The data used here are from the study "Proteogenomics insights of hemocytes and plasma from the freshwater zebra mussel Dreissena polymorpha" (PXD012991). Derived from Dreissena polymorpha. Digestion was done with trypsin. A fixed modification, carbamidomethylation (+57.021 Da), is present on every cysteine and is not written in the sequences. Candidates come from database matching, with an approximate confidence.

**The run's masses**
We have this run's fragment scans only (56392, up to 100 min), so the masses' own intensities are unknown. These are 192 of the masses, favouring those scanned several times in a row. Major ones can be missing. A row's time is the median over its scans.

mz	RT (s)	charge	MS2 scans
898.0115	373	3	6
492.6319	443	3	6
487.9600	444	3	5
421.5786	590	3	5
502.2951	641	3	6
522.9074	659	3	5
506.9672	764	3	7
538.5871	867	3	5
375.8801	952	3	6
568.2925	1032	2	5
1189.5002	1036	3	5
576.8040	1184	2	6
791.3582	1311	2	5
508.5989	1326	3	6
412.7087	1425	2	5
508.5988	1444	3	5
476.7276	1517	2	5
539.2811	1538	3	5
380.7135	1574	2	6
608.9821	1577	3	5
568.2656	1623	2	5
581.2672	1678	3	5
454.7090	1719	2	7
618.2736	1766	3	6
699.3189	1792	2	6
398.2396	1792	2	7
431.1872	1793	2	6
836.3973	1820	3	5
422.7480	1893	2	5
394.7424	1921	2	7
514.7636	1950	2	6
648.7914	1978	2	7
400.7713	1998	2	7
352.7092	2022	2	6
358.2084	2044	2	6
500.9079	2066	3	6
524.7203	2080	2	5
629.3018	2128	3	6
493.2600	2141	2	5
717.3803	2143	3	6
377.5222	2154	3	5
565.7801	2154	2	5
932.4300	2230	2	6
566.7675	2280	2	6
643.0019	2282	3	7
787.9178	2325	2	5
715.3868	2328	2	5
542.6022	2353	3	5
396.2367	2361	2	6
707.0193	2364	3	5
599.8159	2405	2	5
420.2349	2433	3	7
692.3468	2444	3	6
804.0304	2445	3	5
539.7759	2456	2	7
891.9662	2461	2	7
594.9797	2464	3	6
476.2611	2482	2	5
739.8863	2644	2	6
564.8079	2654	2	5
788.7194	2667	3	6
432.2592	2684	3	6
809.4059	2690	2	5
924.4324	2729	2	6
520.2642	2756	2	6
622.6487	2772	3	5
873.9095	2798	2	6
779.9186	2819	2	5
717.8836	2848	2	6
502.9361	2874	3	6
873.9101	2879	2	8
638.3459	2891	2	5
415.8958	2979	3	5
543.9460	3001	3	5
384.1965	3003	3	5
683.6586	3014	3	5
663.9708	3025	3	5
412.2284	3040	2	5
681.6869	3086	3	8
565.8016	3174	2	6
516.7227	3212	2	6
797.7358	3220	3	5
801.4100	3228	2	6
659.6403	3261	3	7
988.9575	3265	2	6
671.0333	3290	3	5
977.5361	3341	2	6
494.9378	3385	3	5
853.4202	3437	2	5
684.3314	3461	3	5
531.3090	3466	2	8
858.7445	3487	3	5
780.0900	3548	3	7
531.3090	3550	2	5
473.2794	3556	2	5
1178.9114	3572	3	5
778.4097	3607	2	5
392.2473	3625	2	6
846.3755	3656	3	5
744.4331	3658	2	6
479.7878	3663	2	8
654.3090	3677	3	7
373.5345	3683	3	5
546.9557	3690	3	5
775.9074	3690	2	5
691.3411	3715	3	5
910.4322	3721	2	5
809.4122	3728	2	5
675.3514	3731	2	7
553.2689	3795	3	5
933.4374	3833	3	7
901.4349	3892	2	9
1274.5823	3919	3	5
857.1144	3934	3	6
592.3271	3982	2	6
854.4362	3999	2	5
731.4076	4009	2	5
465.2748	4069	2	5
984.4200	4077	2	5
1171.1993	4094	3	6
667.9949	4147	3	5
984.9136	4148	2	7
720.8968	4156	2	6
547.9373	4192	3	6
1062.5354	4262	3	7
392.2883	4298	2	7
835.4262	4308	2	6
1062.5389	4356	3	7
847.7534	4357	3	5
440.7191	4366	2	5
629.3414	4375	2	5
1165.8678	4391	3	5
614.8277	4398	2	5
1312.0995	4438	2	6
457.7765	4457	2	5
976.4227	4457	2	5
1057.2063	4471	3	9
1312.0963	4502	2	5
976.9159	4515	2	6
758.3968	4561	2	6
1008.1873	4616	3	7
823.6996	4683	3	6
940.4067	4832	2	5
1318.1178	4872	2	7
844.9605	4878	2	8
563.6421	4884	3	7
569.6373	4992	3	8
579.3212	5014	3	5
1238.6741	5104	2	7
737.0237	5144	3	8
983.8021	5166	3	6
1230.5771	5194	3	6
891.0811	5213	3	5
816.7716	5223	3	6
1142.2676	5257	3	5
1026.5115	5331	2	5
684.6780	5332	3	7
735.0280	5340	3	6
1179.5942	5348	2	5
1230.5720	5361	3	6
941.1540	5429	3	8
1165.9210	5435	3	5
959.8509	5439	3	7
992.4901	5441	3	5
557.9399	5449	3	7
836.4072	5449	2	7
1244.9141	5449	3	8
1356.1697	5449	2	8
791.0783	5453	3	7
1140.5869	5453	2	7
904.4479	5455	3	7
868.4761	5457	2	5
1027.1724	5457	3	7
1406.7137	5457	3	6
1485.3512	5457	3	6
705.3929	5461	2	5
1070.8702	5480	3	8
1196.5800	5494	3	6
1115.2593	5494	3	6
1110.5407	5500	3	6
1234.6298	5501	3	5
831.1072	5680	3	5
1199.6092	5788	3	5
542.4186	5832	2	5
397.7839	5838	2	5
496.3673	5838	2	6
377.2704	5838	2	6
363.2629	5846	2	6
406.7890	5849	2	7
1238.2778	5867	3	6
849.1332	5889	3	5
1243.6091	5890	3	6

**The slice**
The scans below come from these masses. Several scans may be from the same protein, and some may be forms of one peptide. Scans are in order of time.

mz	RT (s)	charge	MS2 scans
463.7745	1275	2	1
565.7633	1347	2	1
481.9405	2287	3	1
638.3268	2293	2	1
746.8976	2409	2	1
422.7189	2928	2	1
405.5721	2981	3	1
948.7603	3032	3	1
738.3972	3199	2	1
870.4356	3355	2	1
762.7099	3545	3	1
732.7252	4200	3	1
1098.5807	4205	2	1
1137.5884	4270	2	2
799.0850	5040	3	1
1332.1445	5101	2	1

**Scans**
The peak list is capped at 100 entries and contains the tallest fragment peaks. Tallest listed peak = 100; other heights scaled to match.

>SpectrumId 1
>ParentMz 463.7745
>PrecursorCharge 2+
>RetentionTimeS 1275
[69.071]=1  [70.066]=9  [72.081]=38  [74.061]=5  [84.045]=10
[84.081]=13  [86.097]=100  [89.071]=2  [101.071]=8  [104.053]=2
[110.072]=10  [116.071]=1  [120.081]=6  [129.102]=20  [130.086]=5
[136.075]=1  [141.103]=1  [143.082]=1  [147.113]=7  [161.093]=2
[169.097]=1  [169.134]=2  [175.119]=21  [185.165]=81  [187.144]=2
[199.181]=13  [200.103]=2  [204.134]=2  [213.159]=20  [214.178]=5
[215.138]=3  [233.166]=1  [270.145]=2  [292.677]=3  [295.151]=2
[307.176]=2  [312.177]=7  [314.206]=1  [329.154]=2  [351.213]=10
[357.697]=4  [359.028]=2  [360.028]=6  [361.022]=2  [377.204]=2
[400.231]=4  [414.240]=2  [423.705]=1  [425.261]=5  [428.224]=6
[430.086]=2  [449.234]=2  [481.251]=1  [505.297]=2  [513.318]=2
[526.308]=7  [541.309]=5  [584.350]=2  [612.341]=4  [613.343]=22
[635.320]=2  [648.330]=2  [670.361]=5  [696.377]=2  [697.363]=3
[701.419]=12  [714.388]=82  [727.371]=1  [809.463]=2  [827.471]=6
Peptide: VITSTLHR - 99%
Source protein: Saposin B-type domain-containing protein (DPMN_034941, A0A9D4M8H1)
Explained peaks:
- imm L/I, 86.097
- y6, 714.388
- a2, 185.165
- imm V, 72.081
- y5, 613.343
- y1, 175.119
- b2, 213.159
- imm H, 110.072
- y4, 526.308
- y2, 312.177
- y7, 827.471
- imm T, 74.061
- y3, 425.261
- y6^2+, 357.697
- y6-NH3, 697.363
- internal-IT, 215.138
- y2-NH3, 295.151
- y7^2+, 414.240
- y6-H2O, 696.377
- y5^2+, 307.176
- y7-H2O, 809.463
- internal-IT-CO, 187.144
- b3, 314.206
Probable second peptide in the scan: GRDVIAQAQSGTGK [z=3] - y1 147.113, y2 204.134, b3 329.154, b4 428.224, y5 449.234, b5 541.309, b6 612.341, y7 648.330

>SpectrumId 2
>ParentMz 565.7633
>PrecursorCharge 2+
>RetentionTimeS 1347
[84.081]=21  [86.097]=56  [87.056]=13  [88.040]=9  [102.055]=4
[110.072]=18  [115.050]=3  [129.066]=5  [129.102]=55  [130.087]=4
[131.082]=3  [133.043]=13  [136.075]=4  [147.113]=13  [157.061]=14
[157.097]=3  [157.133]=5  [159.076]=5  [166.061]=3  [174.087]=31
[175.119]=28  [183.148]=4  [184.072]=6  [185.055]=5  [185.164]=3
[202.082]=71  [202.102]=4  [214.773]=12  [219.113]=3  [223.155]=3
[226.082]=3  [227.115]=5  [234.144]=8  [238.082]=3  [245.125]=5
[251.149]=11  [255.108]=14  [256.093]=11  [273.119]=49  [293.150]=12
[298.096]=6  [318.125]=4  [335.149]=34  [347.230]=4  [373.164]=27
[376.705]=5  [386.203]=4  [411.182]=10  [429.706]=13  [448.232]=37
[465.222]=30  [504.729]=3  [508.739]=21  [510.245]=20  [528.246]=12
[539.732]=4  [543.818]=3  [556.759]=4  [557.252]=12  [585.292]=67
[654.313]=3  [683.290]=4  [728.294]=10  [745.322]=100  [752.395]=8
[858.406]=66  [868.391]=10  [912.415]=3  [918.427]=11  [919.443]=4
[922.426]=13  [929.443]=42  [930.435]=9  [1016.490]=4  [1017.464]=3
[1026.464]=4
Peptide: NSALCHICR - 99%
Source protein: Saposin B-type domain-containing protein (DPMN_034941, A0A9D4M8H1)
Explained peaks:
- y5, 745.322
- b2, 202.082
- y4, 585.292
- y6, 858.406
- imm L/I, 86.097
- b3, 273.119
- y7, 929.443
- y3, 448.232
- y2, 335.149
- a2, 174.087
- y7^2+, 465.222
- y1, 175.119
- y5^2+, 373.164
- y8^2+, 508.739
- imm H, 110.072
- b3-H2O, 255.108
- imm C(cam), 133.043
- y6^2+, 429.706
- a1, 87.056
- p-NH3^2+, 557.252
- y4^2+, 293.150
- internal-HI, 251.149
- b3-NH3, 256.093
- y5-NH3, 728.294
- internal-LCH, 411.182
- internal-CH, 298.096
- b2-H2O, 184.072
- internal-SA, 159.076
- b2-NH3, 185.055
- a3, 245.125
- b4, 386.203
- b6, 683.290
- y2-NH3, 318.125
- p-H2O^2+, 556.759
- internal-HI-CO, 223.155
- y7-NH3, 912.415
- internal-SA-CO, 131.082

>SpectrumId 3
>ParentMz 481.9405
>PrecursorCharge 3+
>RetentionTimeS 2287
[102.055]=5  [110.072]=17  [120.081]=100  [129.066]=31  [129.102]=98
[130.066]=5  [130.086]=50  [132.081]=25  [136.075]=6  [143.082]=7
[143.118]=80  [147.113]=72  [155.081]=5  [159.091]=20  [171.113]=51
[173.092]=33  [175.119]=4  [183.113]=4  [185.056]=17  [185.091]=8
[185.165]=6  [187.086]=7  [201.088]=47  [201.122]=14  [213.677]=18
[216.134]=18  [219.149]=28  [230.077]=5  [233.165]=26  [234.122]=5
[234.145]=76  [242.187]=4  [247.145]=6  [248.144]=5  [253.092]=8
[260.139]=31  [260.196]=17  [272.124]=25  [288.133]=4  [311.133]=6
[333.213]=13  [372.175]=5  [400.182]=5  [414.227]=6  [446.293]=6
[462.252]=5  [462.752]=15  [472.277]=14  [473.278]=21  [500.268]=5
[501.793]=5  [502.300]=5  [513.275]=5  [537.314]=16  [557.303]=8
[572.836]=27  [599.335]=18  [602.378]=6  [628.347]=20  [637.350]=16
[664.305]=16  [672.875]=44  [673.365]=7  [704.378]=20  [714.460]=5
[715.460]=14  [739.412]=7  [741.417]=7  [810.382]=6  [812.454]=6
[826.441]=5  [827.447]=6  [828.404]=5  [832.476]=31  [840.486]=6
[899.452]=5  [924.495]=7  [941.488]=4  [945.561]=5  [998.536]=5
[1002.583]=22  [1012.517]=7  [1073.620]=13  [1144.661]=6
Peptide: VAEAAGIKEELVSK - 99%
Source protein: NAC-A/B domain-containing protein (DPMN_080281, A0A9D3YUQ8)
Explained peaks:
- y1-H2O, 129.102
- a2, 143.118
- y2, 234.145
- y1, 147.113
- b2, 171.113
- y1-NH3, 130.086
- internal-AE, 201.088
- y13^2+, 672.875
- internal-AE-CO, 173.092
- internal-AG, 129.066
- y7, 832.476
- y11^2+, 572.836
- internal-AEA, 272.124
- y9, 1002.583
- y8^2+, 473.278
- y12-H2O^2+, 628.347
- y6, 704.378
- y2-H2O, 216.134
- y12^2+, 637.350
- y10^2+, 537.314
- y3, 333.213
- y10, 1073.620
- internal-AA, 143.082
- y4, 446.293
- y11, 1144.661
- y8, 945.561
- y9^2+, 501.793
- internal-EEL, 372.175
- internal-IKEE, 500.268
- imm E, 102.055
- internal-IK, 242.187

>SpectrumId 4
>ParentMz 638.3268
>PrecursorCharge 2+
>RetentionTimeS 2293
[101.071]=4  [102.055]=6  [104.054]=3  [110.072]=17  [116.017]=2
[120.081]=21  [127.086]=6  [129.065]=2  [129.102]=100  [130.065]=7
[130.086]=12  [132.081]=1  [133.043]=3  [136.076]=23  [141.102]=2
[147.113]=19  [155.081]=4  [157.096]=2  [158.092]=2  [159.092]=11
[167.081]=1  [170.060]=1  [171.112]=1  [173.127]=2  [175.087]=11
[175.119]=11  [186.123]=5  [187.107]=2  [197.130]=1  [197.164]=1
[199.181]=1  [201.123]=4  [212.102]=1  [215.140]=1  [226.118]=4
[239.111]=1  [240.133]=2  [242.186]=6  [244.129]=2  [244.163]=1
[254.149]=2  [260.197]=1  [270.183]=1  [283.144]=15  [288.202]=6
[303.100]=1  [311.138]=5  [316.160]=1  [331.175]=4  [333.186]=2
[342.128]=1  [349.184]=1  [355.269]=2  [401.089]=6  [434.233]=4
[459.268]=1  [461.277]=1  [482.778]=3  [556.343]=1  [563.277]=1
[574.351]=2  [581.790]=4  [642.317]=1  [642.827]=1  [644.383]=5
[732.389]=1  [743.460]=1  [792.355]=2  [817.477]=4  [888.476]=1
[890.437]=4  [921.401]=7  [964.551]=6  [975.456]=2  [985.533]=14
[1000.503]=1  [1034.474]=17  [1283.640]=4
Peptide: no peptide assigned

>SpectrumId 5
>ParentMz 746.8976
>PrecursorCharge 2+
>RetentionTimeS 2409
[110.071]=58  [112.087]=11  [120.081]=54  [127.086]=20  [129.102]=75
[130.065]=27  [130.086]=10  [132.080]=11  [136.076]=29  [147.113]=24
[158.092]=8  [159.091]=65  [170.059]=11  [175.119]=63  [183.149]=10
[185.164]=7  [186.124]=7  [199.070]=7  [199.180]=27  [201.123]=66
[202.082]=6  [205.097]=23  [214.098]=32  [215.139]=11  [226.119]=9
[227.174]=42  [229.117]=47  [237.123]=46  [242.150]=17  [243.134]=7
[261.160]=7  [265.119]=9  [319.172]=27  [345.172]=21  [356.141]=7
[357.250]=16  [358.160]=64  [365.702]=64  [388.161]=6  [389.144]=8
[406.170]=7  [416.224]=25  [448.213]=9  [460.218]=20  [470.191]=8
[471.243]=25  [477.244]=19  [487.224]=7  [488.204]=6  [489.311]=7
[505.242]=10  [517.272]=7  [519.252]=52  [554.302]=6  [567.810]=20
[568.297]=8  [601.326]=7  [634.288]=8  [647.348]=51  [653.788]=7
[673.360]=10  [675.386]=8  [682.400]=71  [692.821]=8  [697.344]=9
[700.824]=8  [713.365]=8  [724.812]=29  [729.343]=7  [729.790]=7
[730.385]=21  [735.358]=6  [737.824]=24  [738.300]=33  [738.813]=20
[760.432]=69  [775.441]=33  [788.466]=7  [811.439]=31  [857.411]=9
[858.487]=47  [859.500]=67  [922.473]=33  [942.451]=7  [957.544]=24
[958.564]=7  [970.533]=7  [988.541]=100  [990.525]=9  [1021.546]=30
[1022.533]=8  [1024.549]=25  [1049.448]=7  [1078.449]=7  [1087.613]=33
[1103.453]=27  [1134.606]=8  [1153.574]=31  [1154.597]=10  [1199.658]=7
Peptide: DIELVM[+15.9949]SQASVKR via the M+1 peak - 99%
Source protein: NAC-A/B domain-containing protein (DPMN_080281, A0A9D3YUQ8)
Explained peaks:
- a2, 201.123
- b3, 358.160
- y1, 175.119
- b2, 229.117
- y7, 775.441
- y8, 922.473
- y9, 1021.546
- b4, 471.243
- y9-CH4SO, 957.544
- y10^2+, 567.810
- imm R-NH3, 112.087
- y1-NH3, 158.092
- y4, 489.311

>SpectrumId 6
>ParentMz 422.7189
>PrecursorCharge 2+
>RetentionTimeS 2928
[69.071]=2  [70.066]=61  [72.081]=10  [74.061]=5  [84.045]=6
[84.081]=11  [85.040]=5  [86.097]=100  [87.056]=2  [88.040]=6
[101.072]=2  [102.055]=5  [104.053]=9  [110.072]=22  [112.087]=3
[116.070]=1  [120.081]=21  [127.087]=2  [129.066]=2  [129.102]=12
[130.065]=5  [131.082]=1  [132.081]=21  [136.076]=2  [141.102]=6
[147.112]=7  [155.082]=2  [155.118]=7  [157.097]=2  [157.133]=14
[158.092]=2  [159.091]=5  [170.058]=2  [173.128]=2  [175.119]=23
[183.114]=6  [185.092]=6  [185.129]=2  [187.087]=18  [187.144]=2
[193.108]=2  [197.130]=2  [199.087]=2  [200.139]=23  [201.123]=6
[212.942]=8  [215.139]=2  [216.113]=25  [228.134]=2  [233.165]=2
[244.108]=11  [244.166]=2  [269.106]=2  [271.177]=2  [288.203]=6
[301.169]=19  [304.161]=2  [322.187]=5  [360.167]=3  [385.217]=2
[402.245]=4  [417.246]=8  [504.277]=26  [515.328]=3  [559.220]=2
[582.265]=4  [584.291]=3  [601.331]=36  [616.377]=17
Peptide: GWPSLER - 99%
Source protein: PGAP2-interacting protein (DPMN_115291, A0A9D4KMJ5)
Explained peaks:
- imm L/I, 86.097
- imm P, 70.066
- y5, 601.331
- y4, 504.277
- a2, 216.113
- y1, 175.119
- y5^2+, 301.169
- b2, 244.108
- y3, 417.246
- imm E-H2O, 84.045
- internal-SL-H2O, 183.114
- internal-SL, 201.123
- internal-PS, 185.092
- imm W, 159.091
- imm E, 102.055
- imm R-NH3, 112.087
- internal-PS-CO, 157.097
- internal-SL-CO, 173.128
- y1-NH3, 158.092
- y2, 304.161

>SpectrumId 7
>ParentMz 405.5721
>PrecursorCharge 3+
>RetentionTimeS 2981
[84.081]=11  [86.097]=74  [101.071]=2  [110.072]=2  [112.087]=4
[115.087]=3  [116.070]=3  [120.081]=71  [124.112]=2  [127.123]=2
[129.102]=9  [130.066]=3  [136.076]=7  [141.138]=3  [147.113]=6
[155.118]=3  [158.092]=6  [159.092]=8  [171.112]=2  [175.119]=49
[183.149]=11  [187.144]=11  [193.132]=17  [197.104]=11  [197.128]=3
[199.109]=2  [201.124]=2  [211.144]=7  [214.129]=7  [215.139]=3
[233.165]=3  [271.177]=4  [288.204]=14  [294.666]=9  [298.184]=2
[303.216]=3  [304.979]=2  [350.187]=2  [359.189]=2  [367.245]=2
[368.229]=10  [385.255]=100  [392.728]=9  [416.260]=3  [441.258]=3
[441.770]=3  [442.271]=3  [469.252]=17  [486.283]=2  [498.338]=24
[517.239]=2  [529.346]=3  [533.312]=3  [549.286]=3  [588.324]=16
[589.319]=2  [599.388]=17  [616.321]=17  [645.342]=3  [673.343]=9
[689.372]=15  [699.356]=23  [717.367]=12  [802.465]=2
Peptide: GRPTGFTLPIR - 99%
Source protein: C-1-tetrahydrofolate synthase, cytoplasmic (DPMN_089028, A0A9D4KVM2)
Explained peaks:
- y3, 385.255
- imm L/I, 86.097
- imm F, 120.081
- y1, 175.119
- y4, 498.338
- b7-H2O, 699.356
- y3^2+, 193.132
- b5, 469.252
- b6, 616.321
- y5, 599.388
- a6, 588.324
- a7, 689.372
- y2, 288.204
- b7, 717.367
- internal-TL-CO, 187.144
- b2-NH3, 197.104
- internal-LP-CO, 183.149
- y3-NH3, 368.229
- b2, 214.129
- internal-LP, 211.144
- y1-NH3, 158.092
- imm R-NH3, 112.087
- y2-NH3, 271.177
- a5, 441.258
- internal-TL-H2O, 197.128
- internal-TL, 215.139
- b7-H2O^2+, 350.187
- internal-PT-CO, 171.112
- y3-H2O, 367.245
- b7^2+, 359.189
- internal-PT, 199.109

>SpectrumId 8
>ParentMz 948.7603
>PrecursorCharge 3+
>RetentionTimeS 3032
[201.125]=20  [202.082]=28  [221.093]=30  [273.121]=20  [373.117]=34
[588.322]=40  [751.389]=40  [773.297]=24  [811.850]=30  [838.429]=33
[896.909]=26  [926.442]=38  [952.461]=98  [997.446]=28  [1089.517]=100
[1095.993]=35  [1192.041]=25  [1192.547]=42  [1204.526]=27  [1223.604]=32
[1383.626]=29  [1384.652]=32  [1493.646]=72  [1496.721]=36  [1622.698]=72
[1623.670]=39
Peptide: YGSGSGQQSVTAVESSDDHNSYWQVR - 90%
Source protein: MIR domain-containing protein (DPMN_185505, A0A9D4DMC8)
Explained peaks:
- y8, 1089.517
- y7, 952.461
- y13, 1622.698
- y12, 1493.646
- y4, 588.322
- y5, 751.389
- b17-NH3, 1623.670
- y19-NH3^2+, 1095.993
- y6, 838.429
- b2, 221.093
- y13^2+, 811.850
- internal-NS, 202.082
- y9, 1204.526
- y15^2+, 896.909
- internal-SGQ, 273.121
- internal-VT, 201.125

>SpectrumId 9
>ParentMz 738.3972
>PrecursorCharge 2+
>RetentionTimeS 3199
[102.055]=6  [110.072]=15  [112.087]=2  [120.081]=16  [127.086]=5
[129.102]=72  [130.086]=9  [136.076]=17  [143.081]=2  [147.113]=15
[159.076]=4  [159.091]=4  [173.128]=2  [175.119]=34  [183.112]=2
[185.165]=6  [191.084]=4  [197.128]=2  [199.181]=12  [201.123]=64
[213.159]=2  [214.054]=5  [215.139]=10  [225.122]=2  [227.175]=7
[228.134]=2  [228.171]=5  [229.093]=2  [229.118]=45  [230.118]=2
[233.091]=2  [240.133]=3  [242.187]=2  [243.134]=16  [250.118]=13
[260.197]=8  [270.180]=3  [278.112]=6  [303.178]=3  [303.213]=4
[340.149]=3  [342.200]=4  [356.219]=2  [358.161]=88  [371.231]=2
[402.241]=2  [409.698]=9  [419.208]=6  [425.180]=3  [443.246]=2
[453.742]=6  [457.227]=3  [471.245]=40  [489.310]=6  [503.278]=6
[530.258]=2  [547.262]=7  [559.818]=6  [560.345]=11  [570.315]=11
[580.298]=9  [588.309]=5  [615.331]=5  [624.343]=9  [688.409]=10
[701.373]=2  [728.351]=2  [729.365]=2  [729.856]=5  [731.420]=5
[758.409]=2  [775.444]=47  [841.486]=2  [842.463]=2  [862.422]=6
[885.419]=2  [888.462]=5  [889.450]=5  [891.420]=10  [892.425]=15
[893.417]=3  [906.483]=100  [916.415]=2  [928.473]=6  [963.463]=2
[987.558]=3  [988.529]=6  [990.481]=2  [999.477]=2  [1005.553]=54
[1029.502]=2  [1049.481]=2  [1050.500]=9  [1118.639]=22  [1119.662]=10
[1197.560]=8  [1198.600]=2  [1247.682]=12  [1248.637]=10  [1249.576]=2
Peptide: DIELVMSQASVKR - 99%
Source protein: NAC-A/B domain-containing protein (DPMN_080281, A0A9D3YUQ8)
Explained peaks:
- y8, 906.483
- b3, 358.161
- a2, 201.123
- y9, 1005.553
- y7, 775.444
- b2, 229.118
- b4, 471.245
- y1, 175.119
- y10, 1118.639
- internal-IE, 243.134
- y11, 1247.682
- y5, 560.345
- b5, 570.315
- y6, 688.409
- internal-IE-CO, 215.139
- y11^2+, 624.343
- internal-LV-CO, 185.165
- imm E, 102.055
- y9^2+, 503.278
- y9-NH3, 988.529
- y4, 489.310
- y10^2+, 559.818
- y8^2+, 453.742
- internal-VK, 228.171
- y8-NH3, 889.450
- y8-H2O, 888.462
- y11-H2O^2+, 615.331
- internal-AS, 159.076
- internal-ELV, 342.200
- y2, 303.213
- b3-H2O, 340.149
- y7-NH3, 758.409
- internal-LV, 213.159
- internal-IE-H2O, 225.122
- imm R-NH3, 112.087
- internal-IEL, 356.219

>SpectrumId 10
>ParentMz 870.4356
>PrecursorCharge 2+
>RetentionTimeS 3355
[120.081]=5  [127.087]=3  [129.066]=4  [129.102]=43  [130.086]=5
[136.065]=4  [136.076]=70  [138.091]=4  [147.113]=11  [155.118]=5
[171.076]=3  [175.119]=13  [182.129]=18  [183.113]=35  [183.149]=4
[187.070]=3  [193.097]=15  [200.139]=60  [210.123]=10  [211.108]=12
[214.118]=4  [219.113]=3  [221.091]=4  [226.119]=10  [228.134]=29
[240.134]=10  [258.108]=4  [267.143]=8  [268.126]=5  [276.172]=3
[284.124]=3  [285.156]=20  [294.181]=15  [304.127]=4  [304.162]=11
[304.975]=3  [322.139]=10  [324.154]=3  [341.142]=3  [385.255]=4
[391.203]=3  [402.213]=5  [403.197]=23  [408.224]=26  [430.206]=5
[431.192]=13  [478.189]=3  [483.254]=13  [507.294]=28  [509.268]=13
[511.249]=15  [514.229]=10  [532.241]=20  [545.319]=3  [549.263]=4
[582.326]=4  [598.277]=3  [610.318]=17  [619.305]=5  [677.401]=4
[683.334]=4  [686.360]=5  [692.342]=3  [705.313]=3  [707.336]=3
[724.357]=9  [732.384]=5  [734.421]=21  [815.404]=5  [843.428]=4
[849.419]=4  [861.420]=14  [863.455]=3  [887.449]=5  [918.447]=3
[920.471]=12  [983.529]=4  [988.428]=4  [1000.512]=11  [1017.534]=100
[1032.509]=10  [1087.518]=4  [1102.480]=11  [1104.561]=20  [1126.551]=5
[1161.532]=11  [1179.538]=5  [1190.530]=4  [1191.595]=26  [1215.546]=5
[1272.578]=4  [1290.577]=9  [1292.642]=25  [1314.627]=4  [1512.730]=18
Peptide: QVGYTSSPGEGGIVNFK - 99%
Source protein: Translocon-associated protein subunit beta (DPMN_114027, A0A9D4KIL4)
Explained peaks:
- y10, 1017.534
- imm Y, 136.076
- a2, 200.139
- y1-H2O, 129.102
- b2, 228.134
- y4, 507.294
- y12, 1191.595
- y3, 408.224
- y13, 1292.642
- y7, 734.421
- y11, 1104.561
- b3, 285.156
- b5-NH3, 532.241
- y15, 1512.730
- internal-GY-CO, 193.097
- internal-PGEGGI, 511.249
- y2, 294.181
- p-H2O^2+, 861.420
- y10^2+, 509.268
- b4-NH3, 431.192
- y9, 920.471
- b2-NH3, 211.108
- y10-NH3, 1000.512
- b12-H2O, 1102.480
- y1, 147.113
- internal-GYT, 322.139
- b2-H2O, 210.123
- b3-H2O, 267.143
- imm F, 120.081
- b4-H2O, 430.206
- b13-H2O, 1215.546
- b3-NH3, 268.126
- y1-NH3, 130.086
- internal-GY, 221.091
- internal-GYT-H2O, 304.127
- b10-H2O, 988.428
- y6, 677.401
- b14-H2O, 1314.627
- internal-VN, 214.118
- b5, 549.263
- y8, 863.455
- internal-PGE, 284.124
- internal-PGEG, 341.142
- y2-H2O, 276.172
- b7-H2O, 705.313
- y3-NH3, 391.203
- internal-GE, 187.070
Probable second peptide in the scan: AMREVVEM[+15.9949]LDKEENGELSVEER [z=3] - y1 175.119, y2 304.162, y5 619.305, b6 686.360, y6 732.384, b7 815.404, y8 918.447, y10 1161.532, y11 1290.577

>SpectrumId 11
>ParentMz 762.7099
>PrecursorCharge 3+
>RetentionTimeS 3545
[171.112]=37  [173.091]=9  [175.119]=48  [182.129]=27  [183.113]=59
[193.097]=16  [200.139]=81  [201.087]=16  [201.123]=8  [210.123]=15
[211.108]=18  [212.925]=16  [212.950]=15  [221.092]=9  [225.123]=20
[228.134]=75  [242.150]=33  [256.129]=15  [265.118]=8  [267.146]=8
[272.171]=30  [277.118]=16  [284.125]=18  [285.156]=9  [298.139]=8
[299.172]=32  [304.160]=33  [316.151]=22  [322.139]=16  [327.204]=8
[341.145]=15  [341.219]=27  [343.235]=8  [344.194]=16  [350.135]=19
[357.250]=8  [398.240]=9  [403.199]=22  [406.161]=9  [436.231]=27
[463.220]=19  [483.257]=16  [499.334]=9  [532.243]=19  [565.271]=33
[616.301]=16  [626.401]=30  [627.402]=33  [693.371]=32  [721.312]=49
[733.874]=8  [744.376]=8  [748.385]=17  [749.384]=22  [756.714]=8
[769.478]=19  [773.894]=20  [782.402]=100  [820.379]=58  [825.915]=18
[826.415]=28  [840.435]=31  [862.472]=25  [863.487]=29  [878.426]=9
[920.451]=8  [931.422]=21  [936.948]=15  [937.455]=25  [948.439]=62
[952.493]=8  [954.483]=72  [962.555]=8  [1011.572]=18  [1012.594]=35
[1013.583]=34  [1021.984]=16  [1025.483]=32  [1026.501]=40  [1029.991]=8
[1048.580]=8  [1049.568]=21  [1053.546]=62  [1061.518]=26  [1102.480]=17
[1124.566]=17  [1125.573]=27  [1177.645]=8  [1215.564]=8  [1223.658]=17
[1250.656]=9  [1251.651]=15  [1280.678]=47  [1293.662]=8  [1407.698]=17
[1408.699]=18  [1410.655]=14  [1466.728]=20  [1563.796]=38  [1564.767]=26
Compared with scan 10, the neutral mass is about 546.25 Da heavier. The peaks in common include scan 10's b2 and b3. Shifted by that mass: scan 10's y1 to 693.371 (y5 here), y2 to 840.435 (y6 here), y3 to 954.483 (y7 here), y4 to 1053.546 (y8 here), y6 to 1223.658 (y10 here).
Peptide: QVGYTSSPGEGGIVNFKEFNR - 99%
Source protein: Translocon-associated protein subunit beta (DPMN_114027, A0A9D4KIL4)
Explained peaks:
- y14^2+, 782.402
- a2, 200.139
- b2, 228.134
- y7, 954.483
- y8, 1053.546
- b8, 820.379
- y1, 175.119
- y11, 1280.678
- y14, 1563.796
- y4, 565.271
- y5, 693.371
- y6, 840.435
- y15^2+ M+1, 826.415
- y3, 436.231
- y7-NH3, 937.455
- y13, 1466.728
- y14-NH3^2+, 773.894
- b5-NH3, 532.243
- b2-NH3, 211.108
- y15^2+, 825.915
- internal-PGE, 284.125
- y10, 1223.658
- b12-H2O, 1102.480
- internal-GYT, 322.139
- b2-H2O, 210.123
- internal-PGEG, 341.145
- b3, 285.156
- y13^2+, 733.874
- y19^2+, 1029.991
- b13-H2O, 1215.564
- p-H2O^3+, 756.714
- internal-IVN, 327.204
- b3-H2O, 267.146

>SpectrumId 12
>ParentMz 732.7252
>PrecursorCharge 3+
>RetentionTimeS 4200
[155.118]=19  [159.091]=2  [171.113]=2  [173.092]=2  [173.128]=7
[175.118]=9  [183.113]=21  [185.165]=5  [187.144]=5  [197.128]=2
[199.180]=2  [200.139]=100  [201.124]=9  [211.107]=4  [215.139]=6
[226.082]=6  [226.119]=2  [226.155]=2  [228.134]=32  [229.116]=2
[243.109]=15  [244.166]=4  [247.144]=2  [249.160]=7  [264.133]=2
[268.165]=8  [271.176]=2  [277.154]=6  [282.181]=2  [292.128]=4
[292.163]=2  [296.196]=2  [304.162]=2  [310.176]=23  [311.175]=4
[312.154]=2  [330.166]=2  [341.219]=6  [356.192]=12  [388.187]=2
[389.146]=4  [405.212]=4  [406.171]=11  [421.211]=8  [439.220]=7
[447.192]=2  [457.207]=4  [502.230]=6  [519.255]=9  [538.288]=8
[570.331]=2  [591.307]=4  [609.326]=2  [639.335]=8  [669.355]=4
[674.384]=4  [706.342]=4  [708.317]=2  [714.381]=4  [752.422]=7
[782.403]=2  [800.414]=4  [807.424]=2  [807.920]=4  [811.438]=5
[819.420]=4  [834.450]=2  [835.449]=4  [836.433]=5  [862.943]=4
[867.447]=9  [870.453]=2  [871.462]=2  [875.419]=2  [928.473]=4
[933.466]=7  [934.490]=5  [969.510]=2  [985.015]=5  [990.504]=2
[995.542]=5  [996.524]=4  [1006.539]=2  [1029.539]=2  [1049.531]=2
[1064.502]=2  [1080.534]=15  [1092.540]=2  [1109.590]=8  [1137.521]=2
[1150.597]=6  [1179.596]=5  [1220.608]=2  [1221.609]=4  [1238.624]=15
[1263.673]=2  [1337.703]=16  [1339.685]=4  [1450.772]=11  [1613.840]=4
Peptide: NILNQYLVENKDLTVEYK - 99%
Source protein: Translocon-associated protein subunit beta (DPMN_114027, A0A9D4KIL4)
Explained peaks:
- a2, 200.139
- b2, 228.134
- y2, 310.176
- internal-TV-H2O, 183.113
- y11, 1337.703
- internal-NQ, 243.109
- y10, 1238.624
- internal-LNQ, 356.192
- internal-NQY, 406.171
- y12, 1450.772
- internal-TV, 201.124
- y7, 867.447
- internal-LNQY, 519.255
- y9, 1109.590
- y3-H2O, 421.211
- y4, 538.288
- y5, 639.335
- y3, 439.220
- internal-TV-CO, 173.128
- y6, 752.422
- internal-YL-CO, 249.160
- b3, 341.219
- internal-YL, 277.154
- internal-LT, 215.139
- internal-LT-CO, 187.144
- y16^2+, 985.015
- y8, 995.542
- internal-QYL, 405.212
- y15^2+, 928.473
- y13, 1613.840
- y10-NH3, 1221.609
- internal-QY, 292.128
- b2-NH3, 211.107
- y13^2+ M+1, 807.920
- y14-NH3^2+, 862.943
- y11^2+, 669.355
- y13^2+, 807.424
- internal-VE, 229.116
- y10-H2O, 1220.608
- internal-LT-H2O, 197.128
- internal-DLT-H2O, 312.154
- y14^2+, 871.462
- internal-DLT, 330.166
- internal-QY-CO, 264.133

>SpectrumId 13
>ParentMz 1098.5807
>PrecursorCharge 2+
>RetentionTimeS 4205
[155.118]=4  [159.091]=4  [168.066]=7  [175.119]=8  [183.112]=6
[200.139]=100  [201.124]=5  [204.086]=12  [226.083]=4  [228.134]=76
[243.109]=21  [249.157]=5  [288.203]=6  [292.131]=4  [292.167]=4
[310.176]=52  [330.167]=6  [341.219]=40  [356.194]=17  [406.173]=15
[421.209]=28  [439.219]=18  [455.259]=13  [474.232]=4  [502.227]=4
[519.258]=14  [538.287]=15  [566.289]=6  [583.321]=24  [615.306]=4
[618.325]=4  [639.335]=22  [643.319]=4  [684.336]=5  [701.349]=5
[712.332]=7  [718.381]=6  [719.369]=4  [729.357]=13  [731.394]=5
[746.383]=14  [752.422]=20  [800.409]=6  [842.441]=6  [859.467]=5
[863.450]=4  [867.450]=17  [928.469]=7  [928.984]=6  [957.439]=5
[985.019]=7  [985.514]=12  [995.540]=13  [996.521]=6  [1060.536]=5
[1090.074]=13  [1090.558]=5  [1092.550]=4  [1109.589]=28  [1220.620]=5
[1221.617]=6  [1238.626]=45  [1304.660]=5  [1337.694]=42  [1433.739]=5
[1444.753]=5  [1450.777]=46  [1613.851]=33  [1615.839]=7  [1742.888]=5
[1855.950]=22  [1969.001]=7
Same neutral mass as scan 12, at another charge and at about the same time. Shared peaks include scan 12's y8, y9, y10, y11, y12, y13, y15^2+ and y16^2+.
Peptide: NILNQYLVENKDLTVEYK - 99%
Source protein: Translocon-associated protein subunit beta (DPMN_114027, A0A9D4KIL4)
Explained peaks:
- a2, 200.139
- b2, 228.134
- y2, 310.176
- y12, 1450.777
- y10, 1238.626
- y11, 1337.694
- b3, 341.219
- y13, 1613.851
- y9, 1109.589
- y3-H2O, 421.209
- b5, 583.321
- y15, 1855.950
- y5, 639.335
- internal-NQ, 243.109
- y6, 752.422
- y3, 439.219
- y7, 867.450
- internal-LNQ, 356.194
- y4, 538.287
- internal-NQY, 406.173
- internal-LNQY, 519.258
- b6, 746.383
- y8, 995.540
- b4, 455.259
- p-NH3^2+, 1090.074
- b6-NH3, 729.357
- y16^2+ M+1, 985.514
- y15^2+, 928.469
- y16^2+, 985.019
- b5-NH3, 566.289
- b7-NH3, 842.441
- internal-TV-H2O, 183.112
- y10-H2O M+1, 1221.617
- internal-DLT, 330.167
- b12, 1444.753
- internal-TV, 201.124
- b7, 859.467
- y10-H2O, 1220.620
- y9-NH3, 1092.550
- y2-H2O, 292.167
- internal-QY, 292.131

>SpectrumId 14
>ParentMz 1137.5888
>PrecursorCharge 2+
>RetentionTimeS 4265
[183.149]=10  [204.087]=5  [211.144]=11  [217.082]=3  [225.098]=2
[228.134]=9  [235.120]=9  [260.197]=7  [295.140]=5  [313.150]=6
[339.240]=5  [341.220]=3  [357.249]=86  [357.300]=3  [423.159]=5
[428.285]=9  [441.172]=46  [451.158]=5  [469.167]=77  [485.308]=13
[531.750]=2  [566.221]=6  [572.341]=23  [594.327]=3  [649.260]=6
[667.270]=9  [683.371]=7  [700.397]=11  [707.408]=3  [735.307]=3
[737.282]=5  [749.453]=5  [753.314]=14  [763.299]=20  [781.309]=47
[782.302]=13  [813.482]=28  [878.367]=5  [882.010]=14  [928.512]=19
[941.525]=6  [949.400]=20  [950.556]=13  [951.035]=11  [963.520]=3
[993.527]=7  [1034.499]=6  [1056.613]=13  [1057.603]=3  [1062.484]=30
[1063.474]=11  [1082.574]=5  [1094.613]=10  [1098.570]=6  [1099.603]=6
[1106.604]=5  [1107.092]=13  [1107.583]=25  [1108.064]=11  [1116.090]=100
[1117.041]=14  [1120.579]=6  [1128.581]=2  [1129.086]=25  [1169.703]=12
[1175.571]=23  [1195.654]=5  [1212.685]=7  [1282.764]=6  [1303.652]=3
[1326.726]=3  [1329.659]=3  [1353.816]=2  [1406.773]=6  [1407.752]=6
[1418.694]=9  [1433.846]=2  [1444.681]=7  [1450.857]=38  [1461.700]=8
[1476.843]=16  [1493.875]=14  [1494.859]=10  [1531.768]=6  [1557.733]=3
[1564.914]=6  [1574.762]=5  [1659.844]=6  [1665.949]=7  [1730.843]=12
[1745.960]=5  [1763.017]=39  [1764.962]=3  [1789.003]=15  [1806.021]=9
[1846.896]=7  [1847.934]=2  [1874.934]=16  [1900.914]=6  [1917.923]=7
Peptide: no reliable match

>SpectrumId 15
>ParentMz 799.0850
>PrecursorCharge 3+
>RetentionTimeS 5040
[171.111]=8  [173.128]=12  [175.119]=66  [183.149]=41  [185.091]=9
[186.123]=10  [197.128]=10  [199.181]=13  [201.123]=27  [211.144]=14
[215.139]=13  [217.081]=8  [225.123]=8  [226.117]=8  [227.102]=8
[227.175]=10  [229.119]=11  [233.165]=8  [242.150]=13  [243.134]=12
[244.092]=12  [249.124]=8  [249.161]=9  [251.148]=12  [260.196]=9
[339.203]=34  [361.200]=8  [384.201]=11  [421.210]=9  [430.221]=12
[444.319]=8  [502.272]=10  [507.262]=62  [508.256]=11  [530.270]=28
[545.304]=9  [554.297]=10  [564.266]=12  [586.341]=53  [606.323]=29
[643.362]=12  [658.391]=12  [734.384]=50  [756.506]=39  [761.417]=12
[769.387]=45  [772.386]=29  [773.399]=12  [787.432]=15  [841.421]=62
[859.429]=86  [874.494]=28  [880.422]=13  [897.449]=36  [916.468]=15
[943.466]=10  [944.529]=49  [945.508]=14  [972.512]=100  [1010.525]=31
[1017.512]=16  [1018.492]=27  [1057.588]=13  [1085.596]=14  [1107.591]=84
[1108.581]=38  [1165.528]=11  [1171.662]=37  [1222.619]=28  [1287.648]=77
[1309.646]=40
Peptide: RFPELESLISDPLQYVCTVK via the M+1 peak - 99%
Source protein: U4/U6 small nuclear ribonucleoprotein Prp31 (DPMN_025450, A0A9D4RCK1)
Explained peaks:
- b8, 972.512
- b7, 859.429
- y9, 1107.591
- b11, 1287.648
- b7-H2O, 841.421
- y4, 507.262
- y6, 769.387
- internal-PL-CO, 183.149
- y11, 1309.646
- y7, 897.449
- internal-PLQ, 339.203
- y8, 1010.525
- b6, 772.386
- y5, 606.323
- y10, 1222.619
- b4, 530.270
- internal-SL, 201.123
- b9, 1085.596
- internal-PL, 211.144
- internal-LI-CO, 199.181
- y7-NH3, 880.422
- internal-LQ, 242.150
- internal-EL-CO, 215.139
- b5, 643.362
- internal-SL-CO, 173.128
- b7^2+, 430.221
- internal-EL, 243.134
- b3-NH3, 384.201
- internal-LI, 227.175
- y9^2+, 554.297
- a4, 502.272
- b7-H2O^2+, 421.210
- internal-PE, 227.102
- internal-ES, 217.081
- internal-EL-H2O, 225.123

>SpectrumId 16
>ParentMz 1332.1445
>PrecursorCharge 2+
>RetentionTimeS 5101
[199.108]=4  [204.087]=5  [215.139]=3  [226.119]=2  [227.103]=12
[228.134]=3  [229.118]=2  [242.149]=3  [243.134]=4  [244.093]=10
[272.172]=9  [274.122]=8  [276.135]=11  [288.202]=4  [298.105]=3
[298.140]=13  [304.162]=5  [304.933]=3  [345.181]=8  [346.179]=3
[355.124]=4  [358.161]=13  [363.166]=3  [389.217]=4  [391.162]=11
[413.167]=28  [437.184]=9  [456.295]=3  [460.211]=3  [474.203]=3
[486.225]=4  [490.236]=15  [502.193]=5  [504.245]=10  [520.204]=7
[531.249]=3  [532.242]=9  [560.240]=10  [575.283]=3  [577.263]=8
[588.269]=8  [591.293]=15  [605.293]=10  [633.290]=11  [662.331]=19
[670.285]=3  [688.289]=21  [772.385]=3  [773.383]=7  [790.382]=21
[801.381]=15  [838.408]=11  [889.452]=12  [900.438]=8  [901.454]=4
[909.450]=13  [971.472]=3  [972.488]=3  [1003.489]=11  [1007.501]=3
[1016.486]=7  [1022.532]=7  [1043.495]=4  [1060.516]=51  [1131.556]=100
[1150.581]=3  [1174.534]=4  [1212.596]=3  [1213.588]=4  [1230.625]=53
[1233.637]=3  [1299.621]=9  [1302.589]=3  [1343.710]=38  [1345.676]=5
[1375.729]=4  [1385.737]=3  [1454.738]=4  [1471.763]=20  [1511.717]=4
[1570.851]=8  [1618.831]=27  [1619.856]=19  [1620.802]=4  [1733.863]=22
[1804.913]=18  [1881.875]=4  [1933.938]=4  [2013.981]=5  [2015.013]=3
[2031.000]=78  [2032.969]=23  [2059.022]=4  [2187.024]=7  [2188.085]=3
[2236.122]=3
Peptide: LEDAGFPEADFQLVAGNVQATWER - 99%
Source protein: Translocon-associated protein subunit beta (DPMN_114027, A0A9D4KIL4)
Explained peaks:
- y10, 1131.556
- y18, 2031.000
- y11, 1230.625
- y9, 1060.516
- y12, 1343.710
- internal-PEAD, 413.167
- y14, 1618.831
- y15, 1733.863
- y6, 790.382
- y13, 1471.763
- y5, 662.331
- y16, 1804.913
- y3, 490.236
- y4, 591.293
- b3, 358.161
- internal-PEA, 298.140
- internal-PE, 227.103
- y7, 889.452
- y8, 1003.489
- b6, 633.290
- internal-FQ, 276.135
- internal-DFQ, 391.162
- internal-PEADF, 560.240
- internal-DAG, 244.093
- a6, 605.293
- internal-DFQL, 504.245
- y2, 304.162
- y18-NH3, 2013.981
- y17, 1933.938
- y13-NH3, 1454.738
- internal-FQL, 389.217
- y9-NH3, 1043.495
- b2, 243.134
- internal-PE-CO, 199.108
- y11-NH3, 1213.588
- b5, 486.225
- y18-NH3^2+, 1007.501
- internal-QL, 242.149
- y11-H2O, 1212.596
- a2, 215.139
- internal-VQ, 228.134
- y6-H2O, 772.385

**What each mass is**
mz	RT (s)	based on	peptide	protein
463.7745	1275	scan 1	VITSTLHR	Saposin B-type domain-containing protein (A0A9D4M8H1)
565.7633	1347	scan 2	NSALCHICR	Saposin B-type domain-containing protein (A0A9D4M8H1)
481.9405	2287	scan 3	VAEAAGIKEELVSK	NAC-A/B domain-containing protein (A0A9D3YUQ8)
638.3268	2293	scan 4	not assigned	-
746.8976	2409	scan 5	DIELVM[+15.9949]SQASVKR via the M+1 peak	NAC-A/B domain-containing protein (A0A9D3YUQ8)
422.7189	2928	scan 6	GWPSLER	PGAP2-interacting protein (A0A9D4KMJ5)
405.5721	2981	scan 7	GRPTGFTLPIR	C-1-tetrahydrofolate synthase, cytoplasmic (A0A9D4KVM2)
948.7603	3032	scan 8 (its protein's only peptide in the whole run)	YGSGSGQQSVTAVESSDDHNSYWQVR	MIR domain-containing protein (A0A9D4DMC8) (rests on one peptide)
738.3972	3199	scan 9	DIELVMSQASVKR	NAC-A/B domain-containing protein (A0A9D3YUQ8)
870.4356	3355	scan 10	QVGYTSSPGEGGIVNFK	Translocon-associated protein subunit beta (A0A9D4KIL4)
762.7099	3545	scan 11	QVGYTSSPGEGGIVNFKEFNR	Translocon-associated protein subunit beta (A0A9D4KIL4)
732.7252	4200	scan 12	NILNQYLVENKDLTVEYK	Translocon-associated protein subunit beta (A0A9D4KIL4)
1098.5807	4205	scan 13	NILNQYLVENKDLTVEYK	Translocon-associated protein subunit beta (A0A9D4KIL4)
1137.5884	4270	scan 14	not assigned	-
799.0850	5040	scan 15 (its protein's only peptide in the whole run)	RFPELESLISDPLQYVCTVK via the M+1 peak	U4/U6 small nuclear ribonucleoprotein Prp31 (A0A9D4RCK1) (rests on one peptide)
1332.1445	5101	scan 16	LEDAGFPEADFQLVAGNVQATWER	Translocon-associated protein subunit beta (A0A9D4KIL4)

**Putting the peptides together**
- Scans 1 and 2: 2 peptides of Saposin B-type domain-containing protein (DPMN_034941, A0A9D4M8H1). These scans cover residues 77-93 of its 249 residues.
- Scans 3, 5 and 9: 2 peptides of NAC-A/B domain-containing protein (DPMN_080281, A0A9D3YUQ8). These scans cover residues 43-56 and 172-184 of its 207 residues.
- Scans 10, 11, 12, 13 and 16: 4 peptides of Translocon-associated protein subunit beta (DPMN_114027, A0A9D4KIL4). These scans cover residues 33-50, 64-87 and 127-147 of its 188 residues.